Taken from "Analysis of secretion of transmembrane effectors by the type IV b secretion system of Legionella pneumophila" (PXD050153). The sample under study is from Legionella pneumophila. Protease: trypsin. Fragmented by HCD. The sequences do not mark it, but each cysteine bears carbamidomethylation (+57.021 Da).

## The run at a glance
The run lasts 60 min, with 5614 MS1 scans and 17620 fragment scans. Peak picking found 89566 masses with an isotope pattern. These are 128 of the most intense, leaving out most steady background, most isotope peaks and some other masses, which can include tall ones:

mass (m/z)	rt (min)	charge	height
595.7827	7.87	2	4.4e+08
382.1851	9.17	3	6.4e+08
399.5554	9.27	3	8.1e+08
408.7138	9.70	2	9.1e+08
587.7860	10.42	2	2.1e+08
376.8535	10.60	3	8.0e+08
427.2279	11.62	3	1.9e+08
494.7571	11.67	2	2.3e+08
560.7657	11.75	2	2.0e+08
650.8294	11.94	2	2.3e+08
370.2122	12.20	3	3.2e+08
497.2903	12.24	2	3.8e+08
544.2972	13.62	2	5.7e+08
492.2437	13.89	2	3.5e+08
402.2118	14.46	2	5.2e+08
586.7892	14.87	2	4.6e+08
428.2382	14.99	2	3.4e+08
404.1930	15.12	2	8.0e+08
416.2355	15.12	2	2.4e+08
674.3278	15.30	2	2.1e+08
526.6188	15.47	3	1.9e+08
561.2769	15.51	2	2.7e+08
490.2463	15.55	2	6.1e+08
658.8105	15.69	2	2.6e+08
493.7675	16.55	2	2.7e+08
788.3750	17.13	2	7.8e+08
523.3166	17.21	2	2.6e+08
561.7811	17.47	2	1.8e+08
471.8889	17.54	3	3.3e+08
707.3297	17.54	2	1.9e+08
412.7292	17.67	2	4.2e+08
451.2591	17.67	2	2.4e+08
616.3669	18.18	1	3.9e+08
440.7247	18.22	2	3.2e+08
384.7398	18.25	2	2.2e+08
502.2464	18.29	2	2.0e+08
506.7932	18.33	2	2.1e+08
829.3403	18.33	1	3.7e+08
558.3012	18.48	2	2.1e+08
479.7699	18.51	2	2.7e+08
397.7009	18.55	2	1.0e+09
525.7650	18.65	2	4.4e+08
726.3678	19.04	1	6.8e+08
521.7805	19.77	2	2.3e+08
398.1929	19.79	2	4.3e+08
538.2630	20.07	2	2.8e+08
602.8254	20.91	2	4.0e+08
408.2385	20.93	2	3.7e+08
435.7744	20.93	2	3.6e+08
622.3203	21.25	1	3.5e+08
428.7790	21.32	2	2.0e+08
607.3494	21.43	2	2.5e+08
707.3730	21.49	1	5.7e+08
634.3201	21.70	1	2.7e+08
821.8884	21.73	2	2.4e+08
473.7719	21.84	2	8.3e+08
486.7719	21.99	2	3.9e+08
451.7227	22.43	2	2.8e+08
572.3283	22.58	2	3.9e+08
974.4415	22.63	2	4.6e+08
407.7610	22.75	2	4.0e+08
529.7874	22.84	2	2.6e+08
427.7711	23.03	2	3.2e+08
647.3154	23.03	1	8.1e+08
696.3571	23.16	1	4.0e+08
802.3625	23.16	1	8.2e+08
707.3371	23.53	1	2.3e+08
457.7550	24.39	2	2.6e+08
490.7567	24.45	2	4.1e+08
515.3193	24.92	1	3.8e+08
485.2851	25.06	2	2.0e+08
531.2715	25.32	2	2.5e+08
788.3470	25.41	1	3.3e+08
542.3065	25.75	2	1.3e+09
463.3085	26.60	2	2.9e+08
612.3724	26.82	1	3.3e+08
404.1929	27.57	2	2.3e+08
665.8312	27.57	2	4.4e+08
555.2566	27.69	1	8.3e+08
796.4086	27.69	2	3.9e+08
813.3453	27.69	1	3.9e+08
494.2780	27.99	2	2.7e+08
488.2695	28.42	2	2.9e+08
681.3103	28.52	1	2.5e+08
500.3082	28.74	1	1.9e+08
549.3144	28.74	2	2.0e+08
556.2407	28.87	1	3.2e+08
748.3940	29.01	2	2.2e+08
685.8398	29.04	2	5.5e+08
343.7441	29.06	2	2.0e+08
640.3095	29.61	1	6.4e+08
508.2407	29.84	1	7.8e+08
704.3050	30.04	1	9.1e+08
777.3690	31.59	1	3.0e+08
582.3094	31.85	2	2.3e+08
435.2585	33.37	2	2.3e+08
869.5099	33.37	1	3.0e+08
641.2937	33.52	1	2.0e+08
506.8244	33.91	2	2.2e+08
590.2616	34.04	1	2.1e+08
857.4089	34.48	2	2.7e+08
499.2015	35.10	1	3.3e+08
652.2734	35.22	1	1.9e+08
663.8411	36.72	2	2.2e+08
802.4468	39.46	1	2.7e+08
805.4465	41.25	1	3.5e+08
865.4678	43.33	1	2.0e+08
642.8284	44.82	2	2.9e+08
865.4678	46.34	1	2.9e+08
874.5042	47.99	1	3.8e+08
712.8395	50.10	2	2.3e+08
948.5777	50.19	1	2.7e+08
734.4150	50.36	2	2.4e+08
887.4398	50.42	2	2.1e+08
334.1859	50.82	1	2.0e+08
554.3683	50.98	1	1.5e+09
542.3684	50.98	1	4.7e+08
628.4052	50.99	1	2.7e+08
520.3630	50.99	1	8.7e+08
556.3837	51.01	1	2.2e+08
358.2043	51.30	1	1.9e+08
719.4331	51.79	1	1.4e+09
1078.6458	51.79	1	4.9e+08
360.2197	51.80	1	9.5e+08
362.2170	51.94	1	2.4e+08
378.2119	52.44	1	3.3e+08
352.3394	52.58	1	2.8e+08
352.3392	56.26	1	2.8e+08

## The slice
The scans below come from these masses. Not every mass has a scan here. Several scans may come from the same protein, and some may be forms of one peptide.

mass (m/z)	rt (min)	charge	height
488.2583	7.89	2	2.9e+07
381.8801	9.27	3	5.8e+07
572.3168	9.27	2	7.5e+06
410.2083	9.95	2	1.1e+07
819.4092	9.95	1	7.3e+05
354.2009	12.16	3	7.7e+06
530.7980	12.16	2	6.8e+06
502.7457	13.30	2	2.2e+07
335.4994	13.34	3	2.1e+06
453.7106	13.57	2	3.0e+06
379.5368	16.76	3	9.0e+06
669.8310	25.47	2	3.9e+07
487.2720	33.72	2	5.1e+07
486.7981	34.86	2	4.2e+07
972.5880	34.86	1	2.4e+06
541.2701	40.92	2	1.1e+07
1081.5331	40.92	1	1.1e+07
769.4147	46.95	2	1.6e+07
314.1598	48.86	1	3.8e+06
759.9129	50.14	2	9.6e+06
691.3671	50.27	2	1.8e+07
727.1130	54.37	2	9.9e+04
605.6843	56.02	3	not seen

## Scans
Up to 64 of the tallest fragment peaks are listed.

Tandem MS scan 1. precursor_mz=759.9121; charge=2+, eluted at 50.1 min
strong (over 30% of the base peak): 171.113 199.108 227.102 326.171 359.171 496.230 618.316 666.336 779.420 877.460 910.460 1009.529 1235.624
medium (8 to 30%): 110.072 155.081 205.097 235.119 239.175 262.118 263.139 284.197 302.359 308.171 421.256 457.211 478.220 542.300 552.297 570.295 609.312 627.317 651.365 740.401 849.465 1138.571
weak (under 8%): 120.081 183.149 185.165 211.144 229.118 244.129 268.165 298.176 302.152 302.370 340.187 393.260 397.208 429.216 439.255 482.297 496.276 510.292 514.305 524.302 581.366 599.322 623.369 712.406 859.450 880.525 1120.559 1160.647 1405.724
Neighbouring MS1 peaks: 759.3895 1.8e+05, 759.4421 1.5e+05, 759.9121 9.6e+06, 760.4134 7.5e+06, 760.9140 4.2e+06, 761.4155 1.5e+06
Assignments: 227.102: internal PE; 359.171: y3; 1235.624: y11; 910.460: y8; 1009.529: y9; 326.171: internal PEV; 666.336: y6; 618.316: y11++; 779.420: y7; 199.108: internal PE-CO; 171.113: b2; 496.230: y4; 1138.571: y10; 478.220: y4-H2O; 627.317: internal PEVMLG; 308.171: internal GIH; 740.401: b7; 235.119: internal HP; 457.211: internal PEVM; 284.197: b3; 570.295: internal PEVML; 421.256: internal LGIH; 110.072: immonium H; 155.081: internal PG; 205.097: y1; 609.312: y5; 262.118: y2; 712.406: a7; 183.149: internal LP-CO; 1405.724: y13; 211.144: internal LP; 340.187: internal LPE; 1120.559: y10-H2O; 397.208: internal GLPE; 229.118: internal EV; 482.297: a5; 268.165: internal GLP; 1160.647: b11; 302.152: internal MLG; 439.255: internal LPEV; 510.292: b5
Sequences that fit: {"IGLPEVMLGIHPGW": 0.99}

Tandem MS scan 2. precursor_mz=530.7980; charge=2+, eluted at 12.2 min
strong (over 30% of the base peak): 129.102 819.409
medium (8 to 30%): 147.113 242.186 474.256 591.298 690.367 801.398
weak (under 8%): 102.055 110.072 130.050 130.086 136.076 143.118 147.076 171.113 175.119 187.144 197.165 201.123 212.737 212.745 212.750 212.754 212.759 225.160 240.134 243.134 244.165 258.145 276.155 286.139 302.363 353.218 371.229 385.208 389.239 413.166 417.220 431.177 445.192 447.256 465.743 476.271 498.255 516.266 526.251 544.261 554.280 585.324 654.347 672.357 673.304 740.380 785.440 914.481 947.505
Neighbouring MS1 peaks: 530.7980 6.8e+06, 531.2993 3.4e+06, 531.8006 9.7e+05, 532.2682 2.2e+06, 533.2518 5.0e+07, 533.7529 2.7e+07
Assignments: 129.102: y1-H2O; 819.409: y7; 690.367: y6; 474.256: y8++; 242.186: b2; 801.398: y7-H2O; 147.113: y1; 591.298: y5; 476.271: y4; 276.155: y2; 371.229: b3; 258.145: y2-H2O; 130.086: y1-NH3; 947.505: y8; 465.743: y8-NH3++; 225.160: b2-NH3; 389.239: y3; 431.177: internal EVDS; 672.357: b6; 102.055: immonium E; 585.324: b5; 785.440: b7; 201.123: internal SI; 445.192: internal DSIE; 243.134: internal IE; 914.481: b8; 353.218: b3-H2O; 654.347: b6-H2O
Sequences that fit: {"LKEVDSIEK": 0.99}

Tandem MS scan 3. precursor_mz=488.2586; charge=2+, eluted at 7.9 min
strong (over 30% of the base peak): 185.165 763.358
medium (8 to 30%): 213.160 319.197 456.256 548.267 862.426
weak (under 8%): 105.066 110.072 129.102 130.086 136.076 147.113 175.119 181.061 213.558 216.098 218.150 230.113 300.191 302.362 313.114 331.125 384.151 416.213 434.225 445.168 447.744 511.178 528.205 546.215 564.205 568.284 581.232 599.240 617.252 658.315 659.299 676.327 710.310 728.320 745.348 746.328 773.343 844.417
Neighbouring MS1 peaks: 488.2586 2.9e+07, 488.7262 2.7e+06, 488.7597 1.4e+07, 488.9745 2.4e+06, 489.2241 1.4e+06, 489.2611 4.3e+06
Assignments: 763.358: y7; 185.165: a2; 213.160: b2; 548.267: y5; 862.426: y8; 319.197: y3; 216.098: internal SQ; 676.327: y6; 745.348: y7-H2O; 434.225: y4; 659.299: y6-NH3; 147.113: y1; 129.102: y1-H2O; 445.168: internal SQND; 218.150: y2; 746.328: y7-NH3; 658.315: y6-H2O; 300.191: b3; 313.114: internal NDT-H2O; 130.086: y1-NH3; 844.417: y8-H2O; 331.125: internal NDT; 416.213: y4-H2O
Sequences that fit: {"LVSQNDTAK": 0.99}

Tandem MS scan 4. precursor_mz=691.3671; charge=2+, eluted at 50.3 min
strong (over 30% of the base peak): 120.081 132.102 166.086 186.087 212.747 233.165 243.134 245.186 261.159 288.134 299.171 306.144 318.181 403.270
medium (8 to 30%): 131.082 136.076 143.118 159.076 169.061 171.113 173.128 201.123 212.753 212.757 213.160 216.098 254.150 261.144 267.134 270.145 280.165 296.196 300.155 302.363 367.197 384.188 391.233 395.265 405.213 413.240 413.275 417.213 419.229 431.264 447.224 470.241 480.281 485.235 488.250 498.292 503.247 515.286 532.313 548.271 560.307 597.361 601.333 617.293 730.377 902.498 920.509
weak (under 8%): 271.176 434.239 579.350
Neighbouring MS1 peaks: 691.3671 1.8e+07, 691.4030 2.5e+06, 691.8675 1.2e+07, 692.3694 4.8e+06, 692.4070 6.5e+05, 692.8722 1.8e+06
Assignments: 120.081: immonium F; 288.134: b3-H2O; 306.144: b3; 132.102: y1; 245.186: y2; 159.076: b2; 419.229: b4; 548.271: b5; 730.377: b7-H2O; 131.082: a2; 391.233: a4; 617.293: b6-H2O; 515.286: y5-H2O
Sequences that fit: {"ASFIESLTNSSLL": 0.99}

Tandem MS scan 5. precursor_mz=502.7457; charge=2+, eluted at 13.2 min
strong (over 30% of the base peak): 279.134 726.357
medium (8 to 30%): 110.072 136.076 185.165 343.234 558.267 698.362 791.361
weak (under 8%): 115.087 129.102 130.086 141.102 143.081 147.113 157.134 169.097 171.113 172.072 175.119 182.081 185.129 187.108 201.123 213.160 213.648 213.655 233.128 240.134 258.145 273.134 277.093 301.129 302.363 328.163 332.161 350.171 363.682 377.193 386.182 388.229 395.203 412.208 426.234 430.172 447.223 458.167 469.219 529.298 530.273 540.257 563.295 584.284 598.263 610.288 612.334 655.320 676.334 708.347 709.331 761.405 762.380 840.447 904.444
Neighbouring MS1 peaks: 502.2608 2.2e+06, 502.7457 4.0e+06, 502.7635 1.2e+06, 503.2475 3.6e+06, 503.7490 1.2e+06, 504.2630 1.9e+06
Assignments: 279.134: y2; 726.357: b6; 558.267: b4; 136.076: immonium Y; 110.072: immonium H; 698.362: a6; 301.129: internal HY; 395.203: b3; 412.208: b7++; 328.163: b5++; 655.320: b5; 182.081: y1; 377.193: b3-H2O; 169.097: internal PA; 447.223: y4; 430.172: internal EHY; 363.682: b6++; 610.288: y5; 273.134: internal HY-CO; 708.347: b6-H2O; 350.171: y3; 332.161: y3-H2O; 469.219: internal HYPA; 540.257: b4-H2O; 240.134: b2-H2O; 530.273: a4; 141.102: internal PA-CO; 258.145: b2; 709.331: b6-NH3
Sequences that fit: {"KEHYPAPY": 0.99}

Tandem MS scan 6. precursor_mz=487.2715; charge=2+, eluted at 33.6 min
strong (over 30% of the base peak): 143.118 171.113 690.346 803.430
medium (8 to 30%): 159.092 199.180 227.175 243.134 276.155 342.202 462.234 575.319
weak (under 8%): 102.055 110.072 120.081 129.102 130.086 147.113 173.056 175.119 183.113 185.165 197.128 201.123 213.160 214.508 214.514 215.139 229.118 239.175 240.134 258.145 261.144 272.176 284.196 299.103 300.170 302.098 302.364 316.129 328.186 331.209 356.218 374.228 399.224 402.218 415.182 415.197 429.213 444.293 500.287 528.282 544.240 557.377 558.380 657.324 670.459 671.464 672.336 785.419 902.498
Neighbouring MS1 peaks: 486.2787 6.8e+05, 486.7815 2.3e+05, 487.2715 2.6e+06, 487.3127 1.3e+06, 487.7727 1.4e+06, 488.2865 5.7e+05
Assignments: 143.118: a2; 803.430: y6; 171.113: b2; 690.346: y5; 575.319: y4; 462.234: y3; 159.092: immonium W; 276.155: y2; 342.202: internal IDL; 258.145: y2-H2O; 229.118: internal ID; 147.113: y1; 316.129: internal WE; 544.240: internal DLWE; 185.165: internal VI-CO; 415.197: internal DLW; 528.282: internal IDLW; 129.102: y1-H2O; 300.170: internal LW; 201.123: internal ID-CO; 130.086: y1-NH3; 429.213: internal LWE; 902.498: y7; 102.055: immonium E; 399.224: b4; 785.419: y6-H2O; 213.160: internal VI; 272.176: internal LW-CO; 284.196: b3; 328.186: internal VID; 402.218: y6++; 672.336: y5-H2O
Sequences that fit: {"AVIDLWEK": 0.99}

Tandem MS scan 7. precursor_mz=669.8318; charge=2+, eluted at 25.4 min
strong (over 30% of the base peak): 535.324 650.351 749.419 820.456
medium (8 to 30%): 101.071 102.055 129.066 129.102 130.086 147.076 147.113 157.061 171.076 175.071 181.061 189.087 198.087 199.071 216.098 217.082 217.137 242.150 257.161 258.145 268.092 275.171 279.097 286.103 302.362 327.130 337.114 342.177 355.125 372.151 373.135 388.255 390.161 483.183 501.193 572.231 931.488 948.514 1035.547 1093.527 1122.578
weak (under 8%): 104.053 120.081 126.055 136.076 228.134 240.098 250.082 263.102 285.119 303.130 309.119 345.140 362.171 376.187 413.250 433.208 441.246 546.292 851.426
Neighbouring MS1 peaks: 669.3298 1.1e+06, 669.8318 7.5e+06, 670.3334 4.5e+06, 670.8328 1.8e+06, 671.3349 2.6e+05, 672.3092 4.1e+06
Assignments: 820.456: y7; 650.351: y5; 749.419: y6; 535.324: y4; 275.171: y2; 199.071: b2-H2O; 572.231: b6-H2O; 258.145: y2-NH3; 286.103: b3-H2O; 931.488: y8-NH3; 388.255: y3; 147.113: y1; 1035.547: y9; 189.087: a2; 216.098: internal SQ; 101.071: immonium Q; 948.514: y8; 1122.578: y10; 501.193: b5-H2O; 373.135: b4-H2O; 257.161: y2-H2O; 129.102: y1-H2O; 217.082: b2; 147.076: internal SS-CO; 198.087: internal SQ-H2O; 130.086: y1-NH3; 157.061: internal SS-H2O; 175.071: internal SS; 390.161: internal SSSQ; 102.055: a1; 242.150: internal LQ; 120.081: immonium F; 376.187: internal DFL; 285.119: internal SSQ-H2O; 303.130: internal SSQ; 263.102: internal DF; 433.208: internal AVDF; 362.171: internal VDF
Sequences that fit: {"ESSSQAVDFLQK": 0.99}

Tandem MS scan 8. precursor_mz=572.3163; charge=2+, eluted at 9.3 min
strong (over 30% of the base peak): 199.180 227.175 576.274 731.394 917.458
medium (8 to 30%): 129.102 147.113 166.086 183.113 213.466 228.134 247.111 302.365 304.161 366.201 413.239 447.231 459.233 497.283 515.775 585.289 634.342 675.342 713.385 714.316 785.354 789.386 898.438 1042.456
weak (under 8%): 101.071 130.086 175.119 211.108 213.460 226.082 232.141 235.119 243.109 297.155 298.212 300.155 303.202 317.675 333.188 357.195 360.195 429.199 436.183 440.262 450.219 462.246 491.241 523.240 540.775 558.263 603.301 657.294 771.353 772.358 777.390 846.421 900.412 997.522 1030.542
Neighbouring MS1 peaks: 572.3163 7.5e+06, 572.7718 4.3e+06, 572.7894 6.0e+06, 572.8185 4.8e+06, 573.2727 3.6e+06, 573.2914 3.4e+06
Assignments: 199.180: a2; 731.394: y7; 917.458: y9; 227.175: b2; 366.201: y7++; 497.283: y5; 585.289: internal PHGHGV; 413.239: b4; 129.102: y1-H2O; 515.775: y10++; 459.233: y9++; 147.113: y1; 634.342: y6; 298.212: b3; 846.421: y8; 300.155: internal IAD; 130.086: y1-NH3; 303.202: y3; 440.262: y4; 235.119: internal PH; 997.522: b10; 317.675: y6++; 429.199: internal PHGH; 1030.542: y10
Sequences that fit: {"LIADPHGHGVK": 0.99}
Probably mixed in: VM[Oxidation]IAGHTDER [z=2] - 175.119: y1; 247.111: b2; 304.161: y2; 360.195: b3; 657.294: y5; 714.316: y6; 785.354: y7; 898.438: y8

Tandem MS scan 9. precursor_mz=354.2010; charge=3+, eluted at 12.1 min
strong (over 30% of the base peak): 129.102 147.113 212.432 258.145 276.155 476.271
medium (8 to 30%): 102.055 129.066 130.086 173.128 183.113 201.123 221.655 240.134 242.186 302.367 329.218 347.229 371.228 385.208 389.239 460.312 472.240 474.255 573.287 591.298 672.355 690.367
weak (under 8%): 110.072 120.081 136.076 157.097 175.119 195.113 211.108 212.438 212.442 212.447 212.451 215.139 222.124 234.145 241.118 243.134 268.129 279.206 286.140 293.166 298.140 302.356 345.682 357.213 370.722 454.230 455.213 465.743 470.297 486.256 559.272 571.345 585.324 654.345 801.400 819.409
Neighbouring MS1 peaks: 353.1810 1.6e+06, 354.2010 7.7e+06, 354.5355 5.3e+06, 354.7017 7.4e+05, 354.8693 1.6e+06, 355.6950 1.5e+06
Same neutral mass as scan 2, in a different charge state and at about the same time. Shared peaks include scan 2's y1, y2, y3, y4, y5, y6, y7 and y8++.
Assignments: 129.102: y1-H2O; 258.145: y2-H2O; 276.155: y2; 147.113: y1; 476.271: y4; 130.086: y1-NH3; 173.128: internal SI-CO; 389.239: y3; 102.055: immonium E; 472.240: internal KEVD; 591.298: y5; 371.228: b3; 201.123: internal SI; 242.186: b2; 672.355: b6; 183.113: internal SI-H2O; 573.287: y5-H2O; 474.255: y8++; 690.367: y6; 819.409: y7; 654.345: b6-H2O; 357.213: internal KEV; 585.324: b5; 465.743: y8-NH3++; 470.297: b4; 801.400: y7-H2O; 293.166: b5++; 215.139: internal IE-CO; 243.134: internal IE
Sequences that fit: {"LKEVDSIEK": 0.99}

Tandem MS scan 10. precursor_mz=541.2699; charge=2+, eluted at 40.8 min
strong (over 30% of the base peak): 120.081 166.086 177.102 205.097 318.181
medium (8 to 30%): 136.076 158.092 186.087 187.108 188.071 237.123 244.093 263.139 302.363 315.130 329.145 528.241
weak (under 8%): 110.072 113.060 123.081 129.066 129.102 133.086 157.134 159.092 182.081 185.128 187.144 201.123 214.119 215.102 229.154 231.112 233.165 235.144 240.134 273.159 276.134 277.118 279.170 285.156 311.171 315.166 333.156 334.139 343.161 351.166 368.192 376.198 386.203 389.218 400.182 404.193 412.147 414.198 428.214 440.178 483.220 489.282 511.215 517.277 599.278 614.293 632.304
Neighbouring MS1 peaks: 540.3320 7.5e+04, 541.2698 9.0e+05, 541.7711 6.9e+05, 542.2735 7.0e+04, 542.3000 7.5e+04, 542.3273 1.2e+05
Assignments: 120.081: immonium F; 166.086: y1; 205.097: b2; 177.102: a2; 318.181: b3; 186.087: internal NA; 315.130: internal AGAD; 237.123: y2; 329.145: internal DVN; 187.108: internal DV-CO; 244.093: internal GAD; 158.092: internal NA-CO; 400.182: internal ADVN; 215.102: internal DV; 389.218: b4; 343.161: internal GADV; 214.119: internal VN; 333.156: y3-H2O; 632.304: b7; 285.156: internal VNA; 351.166: y3; 157.134: internal IA-CO; 185.128: internal IA; 334.139: y3-NH3; 517.277: b6; 614.293: b7-H2O; 129.066: internal AG; 489.282: a6
Sequences that fit: {"GFIAGADVNAF": 0.99}

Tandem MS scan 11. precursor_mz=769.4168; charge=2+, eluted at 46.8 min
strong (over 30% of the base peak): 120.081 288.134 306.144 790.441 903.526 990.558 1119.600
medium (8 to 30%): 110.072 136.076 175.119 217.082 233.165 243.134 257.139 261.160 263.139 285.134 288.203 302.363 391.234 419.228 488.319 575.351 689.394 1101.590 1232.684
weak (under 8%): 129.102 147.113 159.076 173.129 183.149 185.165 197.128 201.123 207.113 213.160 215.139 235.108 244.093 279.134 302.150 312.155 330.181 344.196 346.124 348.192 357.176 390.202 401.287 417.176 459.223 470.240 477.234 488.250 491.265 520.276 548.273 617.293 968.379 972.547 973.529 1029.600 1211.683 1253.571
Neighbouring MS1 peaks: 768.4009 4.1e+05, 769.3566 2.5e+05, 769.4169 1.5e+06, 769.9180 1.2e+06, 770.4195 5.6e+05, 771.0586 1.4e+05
Compared with scan 4, this peptide measures about 156.10 Da heavier. The peaks in common include that scan's b2, b3, b4 and b5. Moved by the same mass: scan 4's y1 to 288.203 (y2 here), y2 to 401.287 (y3 here).
Assignments: 1119.600: y10; 120.081: immonium F; 990.558: y9; 288.134: b3-H2O; 790.441: y7; 306.144: b3; 903.526: y8; 689.394: y6; 233.165: internal FI-CO; 1232.684: y11; 391.234: a4; 175.119: y1; 1101.590: y10-H2O; 419.228: b4; 575.351: y5; 261.160: internal FI; 488.319: y4; 243.134: internal IE; 288.203: y2; 217.082: internal ES; 215.139: internal LT; 235.108: internal SF; 972.547: y9-H2O; 348.192: internal SFI; 201.123: internal SL; 330.181: internal SFI-H2O; 390.202: internal FIE; 401.287: y3; 159.076: b2; 173.129: internal SL-CO; 477.234: internal SFIE; 617.293: b6-H2O; 197.128: internal LT-H2O; 973.529: y9-NH3; 520.276: a5; 548.273: b5; 207.113: internal SF-CO
Sequences that fit: {"ASFIESLTNSSLLR": 0.99}

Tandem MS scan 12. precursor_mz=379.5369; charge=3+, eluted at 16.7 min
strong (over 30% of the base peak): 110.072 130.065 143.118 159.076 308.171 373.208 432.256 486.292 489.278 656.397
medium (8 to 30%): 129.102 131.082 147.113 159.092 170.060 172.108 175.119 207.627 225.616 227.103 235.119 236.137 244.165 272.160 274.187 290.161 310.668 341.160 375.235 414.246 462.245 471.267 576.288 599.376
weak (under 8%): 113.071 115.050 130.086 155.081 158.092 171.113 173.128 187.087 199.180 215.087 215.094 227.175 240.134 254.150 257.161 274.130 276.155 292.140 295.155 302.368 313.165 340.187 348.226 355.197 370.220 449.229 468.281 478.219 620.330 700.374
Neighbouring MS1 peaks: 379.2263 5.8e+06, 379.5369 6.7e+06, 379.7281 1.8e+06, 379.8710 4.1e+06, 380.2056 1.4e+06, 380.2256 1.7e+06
Assignments: 489.278: y5; 110.072: immonium H; 159.076: internal GT; 143.118: a2; 308.171: b3; 432.256: y4; 159.092: immonium W; 175.119: y1; 131.082: internal GT-CO; 274.187: y2; 290.161: b3-H2O; 236.137: y5-H2O++; 471.267: y5-H2O; 375.235: y3; 207.627: y4-H2O++; 235.119: internal HP; 462.245: b5; 414.246: y4-H2O; 341.160: internal PGW; 257.161: y2-NH3; 158.092: y1-NH3; 155.081: internal PG; 171.113: b2; 115.050: internal GG; 292.140: internal HPG; 478.219: internal HPGW
Sequences that fit: {"GIHPGWGGTVR": 0.99}

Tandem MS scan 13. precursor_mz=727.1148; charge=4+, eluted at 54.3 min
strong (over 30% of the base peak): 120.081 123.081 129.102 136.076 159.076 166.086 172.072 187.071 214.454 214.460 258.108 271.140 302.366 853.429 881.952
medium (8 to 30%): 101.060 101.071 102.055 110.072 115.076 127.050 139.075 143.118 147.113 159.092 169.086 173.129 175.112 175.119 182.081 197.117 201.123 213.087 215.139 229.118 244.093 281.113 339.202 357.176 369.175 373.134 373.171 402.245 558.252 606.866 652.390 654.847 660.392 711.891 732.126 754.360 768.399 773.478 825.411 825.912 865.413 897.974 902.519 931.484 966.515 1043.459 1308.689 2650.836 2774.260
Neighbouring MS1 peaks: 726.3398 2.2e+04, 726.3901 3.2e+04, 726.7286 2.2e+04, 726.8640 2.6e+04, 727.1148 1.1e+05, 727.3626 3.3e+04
Assignments: 187.071: b2; 258.108: b3; 129.102: y1-H2O; 159.076: a2; 881.952: y15++; 825.912: y14++ iso1; 147.113: y1; 357.176: b4; 865.413: y7; 825.411: y14++; 1043.459: b10; 102.055: immonium E; 931.484: y16++; 558.252: b6; 110.072: immonium H; 373.134: internal NEE
Sequences that fit: {"DAAVNSINEEVLDELNSLLHEISHDK isolated at M+1": 0.90}

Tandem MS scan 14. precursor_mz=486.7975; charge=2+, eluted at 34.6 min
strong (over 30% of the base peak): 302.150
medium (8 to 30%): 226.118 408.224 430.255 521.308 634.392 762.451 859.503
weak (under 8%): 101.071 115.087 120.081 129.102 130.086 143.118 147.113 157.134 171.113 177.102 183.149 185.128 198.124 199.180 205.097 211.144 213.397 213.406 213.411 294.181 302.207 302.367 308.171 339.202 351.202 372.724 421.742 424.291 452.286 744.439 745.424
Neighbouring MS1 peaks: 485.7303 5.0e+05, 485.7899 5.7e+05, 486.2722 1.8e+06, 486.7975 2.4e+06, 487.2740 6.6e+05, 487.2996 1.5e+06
Assignments: 430.255: y8++; 634.392: y6; 762.451: y7; 859.503: y8; 226.118: internal PQ; 521.308: y5; 408.224: y4; 745.424: y7-NH3; 205.097: internal GF; 183.149: a2; 421.742: y8-NH3++; 147.113: y1; 129.102: y1-H2O; 339.202: b3; 211.144: b2; 120.081: immonium F; 198.124: internal PQ-CO; 101.071: immonium Q; 130.086: y1-NH3; 294.181: y2; 452.286: b4; 177.102: internal GF-CO; 351.202: y3; 143.118: internal IG-CO; 171.113: internal IG; 424.291: a4
Sequences that fit: {"LPQLIGGFK": 0.99}

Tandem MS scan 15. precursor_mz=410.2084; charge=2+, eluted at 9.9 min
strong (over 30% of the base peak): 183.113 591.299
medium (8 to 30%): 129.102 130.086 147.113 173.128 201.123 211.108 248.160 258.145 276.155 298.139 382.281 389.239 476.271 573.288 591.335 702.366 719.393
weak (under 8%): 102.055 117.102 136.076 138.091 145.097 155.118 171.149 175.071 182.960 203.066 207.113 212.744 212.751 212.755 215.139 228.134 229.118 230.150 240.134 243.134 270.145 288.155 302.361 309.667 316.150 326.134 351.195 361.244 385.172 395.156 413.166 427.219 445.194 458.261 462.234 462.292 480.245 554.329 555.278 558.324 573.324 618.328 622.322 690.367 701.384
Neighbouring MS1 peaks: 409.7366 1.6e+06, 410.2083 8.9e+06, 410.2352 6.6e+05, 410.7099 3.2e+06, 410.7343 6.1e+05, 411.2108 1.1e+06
Compared with scan 9, this peptide measures about 241.18 Da lighter. The peaks in common include that scan's y1, y2, y3, y4, y5 and y6. Shifted by that mass: that scan's b4 to 229.118 (b2 here).
Assignments: 591.299: y5; 147.113: y1; 211.108: b2-H2O; 476.271: y4; 258.145: y2-H2O; 276.155: y2; 201.123: a2; 129.102: y1-H2O; 389.239: y3; 130.086: y1-NH3; 573.288: y5-H2O; 175.071: internal DS-CO; 326.134: b3-H2O; 413.166: b4-H2O; 102.055: a1; 203.066: internal DS; 316.150: a3; 215.139: internal IE-CO; 243.134: internal IE; 229.118: b2; 690.367: y6; 445.194: internal DSIE; 458.261: y4-H2O
Sequences that fit: {"EVDSIEK": 0.98}

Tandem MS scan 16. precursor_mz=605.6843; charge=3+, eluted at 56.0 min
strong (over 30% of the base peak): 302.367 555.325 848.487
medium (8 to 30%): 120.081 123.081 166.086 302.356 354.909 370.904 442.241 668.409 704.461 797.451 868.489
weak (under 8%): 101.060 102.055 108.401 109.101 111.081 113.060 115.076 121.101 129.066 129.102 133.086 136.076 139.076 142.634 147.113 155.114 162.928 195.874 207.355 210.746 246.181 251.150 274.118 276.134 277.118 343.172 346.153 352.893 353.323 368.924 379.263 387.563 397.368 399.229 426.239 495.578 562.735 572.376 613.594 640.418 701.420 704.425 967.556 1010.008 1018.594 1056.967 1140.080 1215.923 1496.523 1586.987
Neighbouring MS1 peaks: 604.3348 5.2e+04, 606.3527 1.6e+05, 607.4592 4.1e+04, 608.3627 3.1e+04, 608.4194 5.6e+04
Assignments: 555.325: b5; 848.487: y7; 120.081: immonium F; 797.451: b7; 868.489: b8; 668.409: b6; 442.241: b4; 102.055: immonium E; 701.420: y6; 399.229: b7++; 967.556: b9; 129.102: y1-H2O; 147.113: y1; 1018.594: y9; 572.376: y5; 246.181: y2; 640.418: a6; 343.172: b3
Sequences that fit: {"RADVIIEAVFENLVVK": 0.99}

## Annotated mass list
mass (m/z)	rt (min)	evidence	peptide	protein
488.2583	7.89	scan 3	LVSQNDTAK	enoyl-CoA hydratase (A0AAN5PHH2)
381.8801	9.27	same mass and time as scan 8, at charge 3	LIADPHGHGVK	enoyl-CoA hydratase (A0AAN5PHH2)
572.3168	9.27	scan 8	LIADPHGHGVK	enoyl-CoA hydratase (A0AAN5PHH2)
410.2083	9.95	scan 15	EVDSIEK	enoyl-CoA hydratase (A0AAN5PHH2)
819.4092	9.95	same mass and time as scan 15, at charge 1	EVDSIEK	enoyl-CoA hydratase (A0AAN5PHH2)
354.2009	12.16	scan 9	LKEVDSIEK	enoyl-CoA hydratase (A0AAN5PHH2)
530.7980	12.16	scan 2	LKEVDSIEK	enoyl-CoA hydratase (A0AAN5PHH2)
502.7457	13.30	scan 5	KEHYPAPY	enoyl-CoA hydratase (A0AAN5PHH2)
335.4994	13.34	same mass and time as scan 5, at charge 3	KEHYPAPY	enoyl-CoA hydratase (A0AAN5PHH2)
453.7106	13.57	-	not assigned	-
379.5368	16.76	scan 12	GIHPGWGGTVR	enoyl-CoA hydratase (A0AAN5PHH2)
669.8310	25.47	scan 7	ESSSQAVDFLQK	enoyl-CoA hydratase (A0AAN5PHH2)
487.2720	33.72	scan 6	AVIDLWEK	enoyl-CoA hydratase (A0AAN5PHH2)
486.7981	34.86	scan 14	LPQLIGGFK	enoyl-CoA hydratase (A0AAN5PHH2)
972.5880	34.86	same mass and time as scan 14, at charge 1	LPQLIGGFK	enoyl-CoA hydratase (A0AAN5PHH2)
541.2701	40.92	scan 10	GFIAGADVNAF	enoyl-CoA hydratase (A0AAN5PHH2)
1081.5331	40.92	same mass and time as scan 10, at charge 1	GFIAGADVNAF	enoyl-CoA hydratase (A0AAN5PHH2)
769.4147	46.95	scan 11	ASFIESLTNSSLLR	enoyl-CoA hydratase (A0AAN5PHH2)
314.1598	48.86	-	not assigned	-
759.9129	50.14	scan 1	IGLPEVMLGIHPGW	enoyl-CoA hydratase (A0AAN5PHH2)
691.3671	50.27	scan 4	ASFIESLTNSSLL	enoyl-CoA hydratase (A0AAN5PHH2)
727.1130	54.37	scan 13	DAAVNSINEEVLDELNSLLHEISHDK isolated at M+1	enoyl-CoA hydratase (A0AAN5PHH2)
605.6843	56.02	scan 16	RADVIIEAVFENLVVK	enoyl-CoA hydratase (A0AAN5PHH2)

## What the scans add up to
- Scans 1, 2, 3, 4, 5, 6, 7, 8, 9, 10, 11, 12, 13, 14, 15 and 16: 15 peptides of enoyl-CoA hydratase (JBJ86_02880, A0AAN5PHH2). These scans cover residues 25-50, 64-74, 78-89, 136-163, 212-225, 242-257, 267-284 and 371-397 of its 672 residues.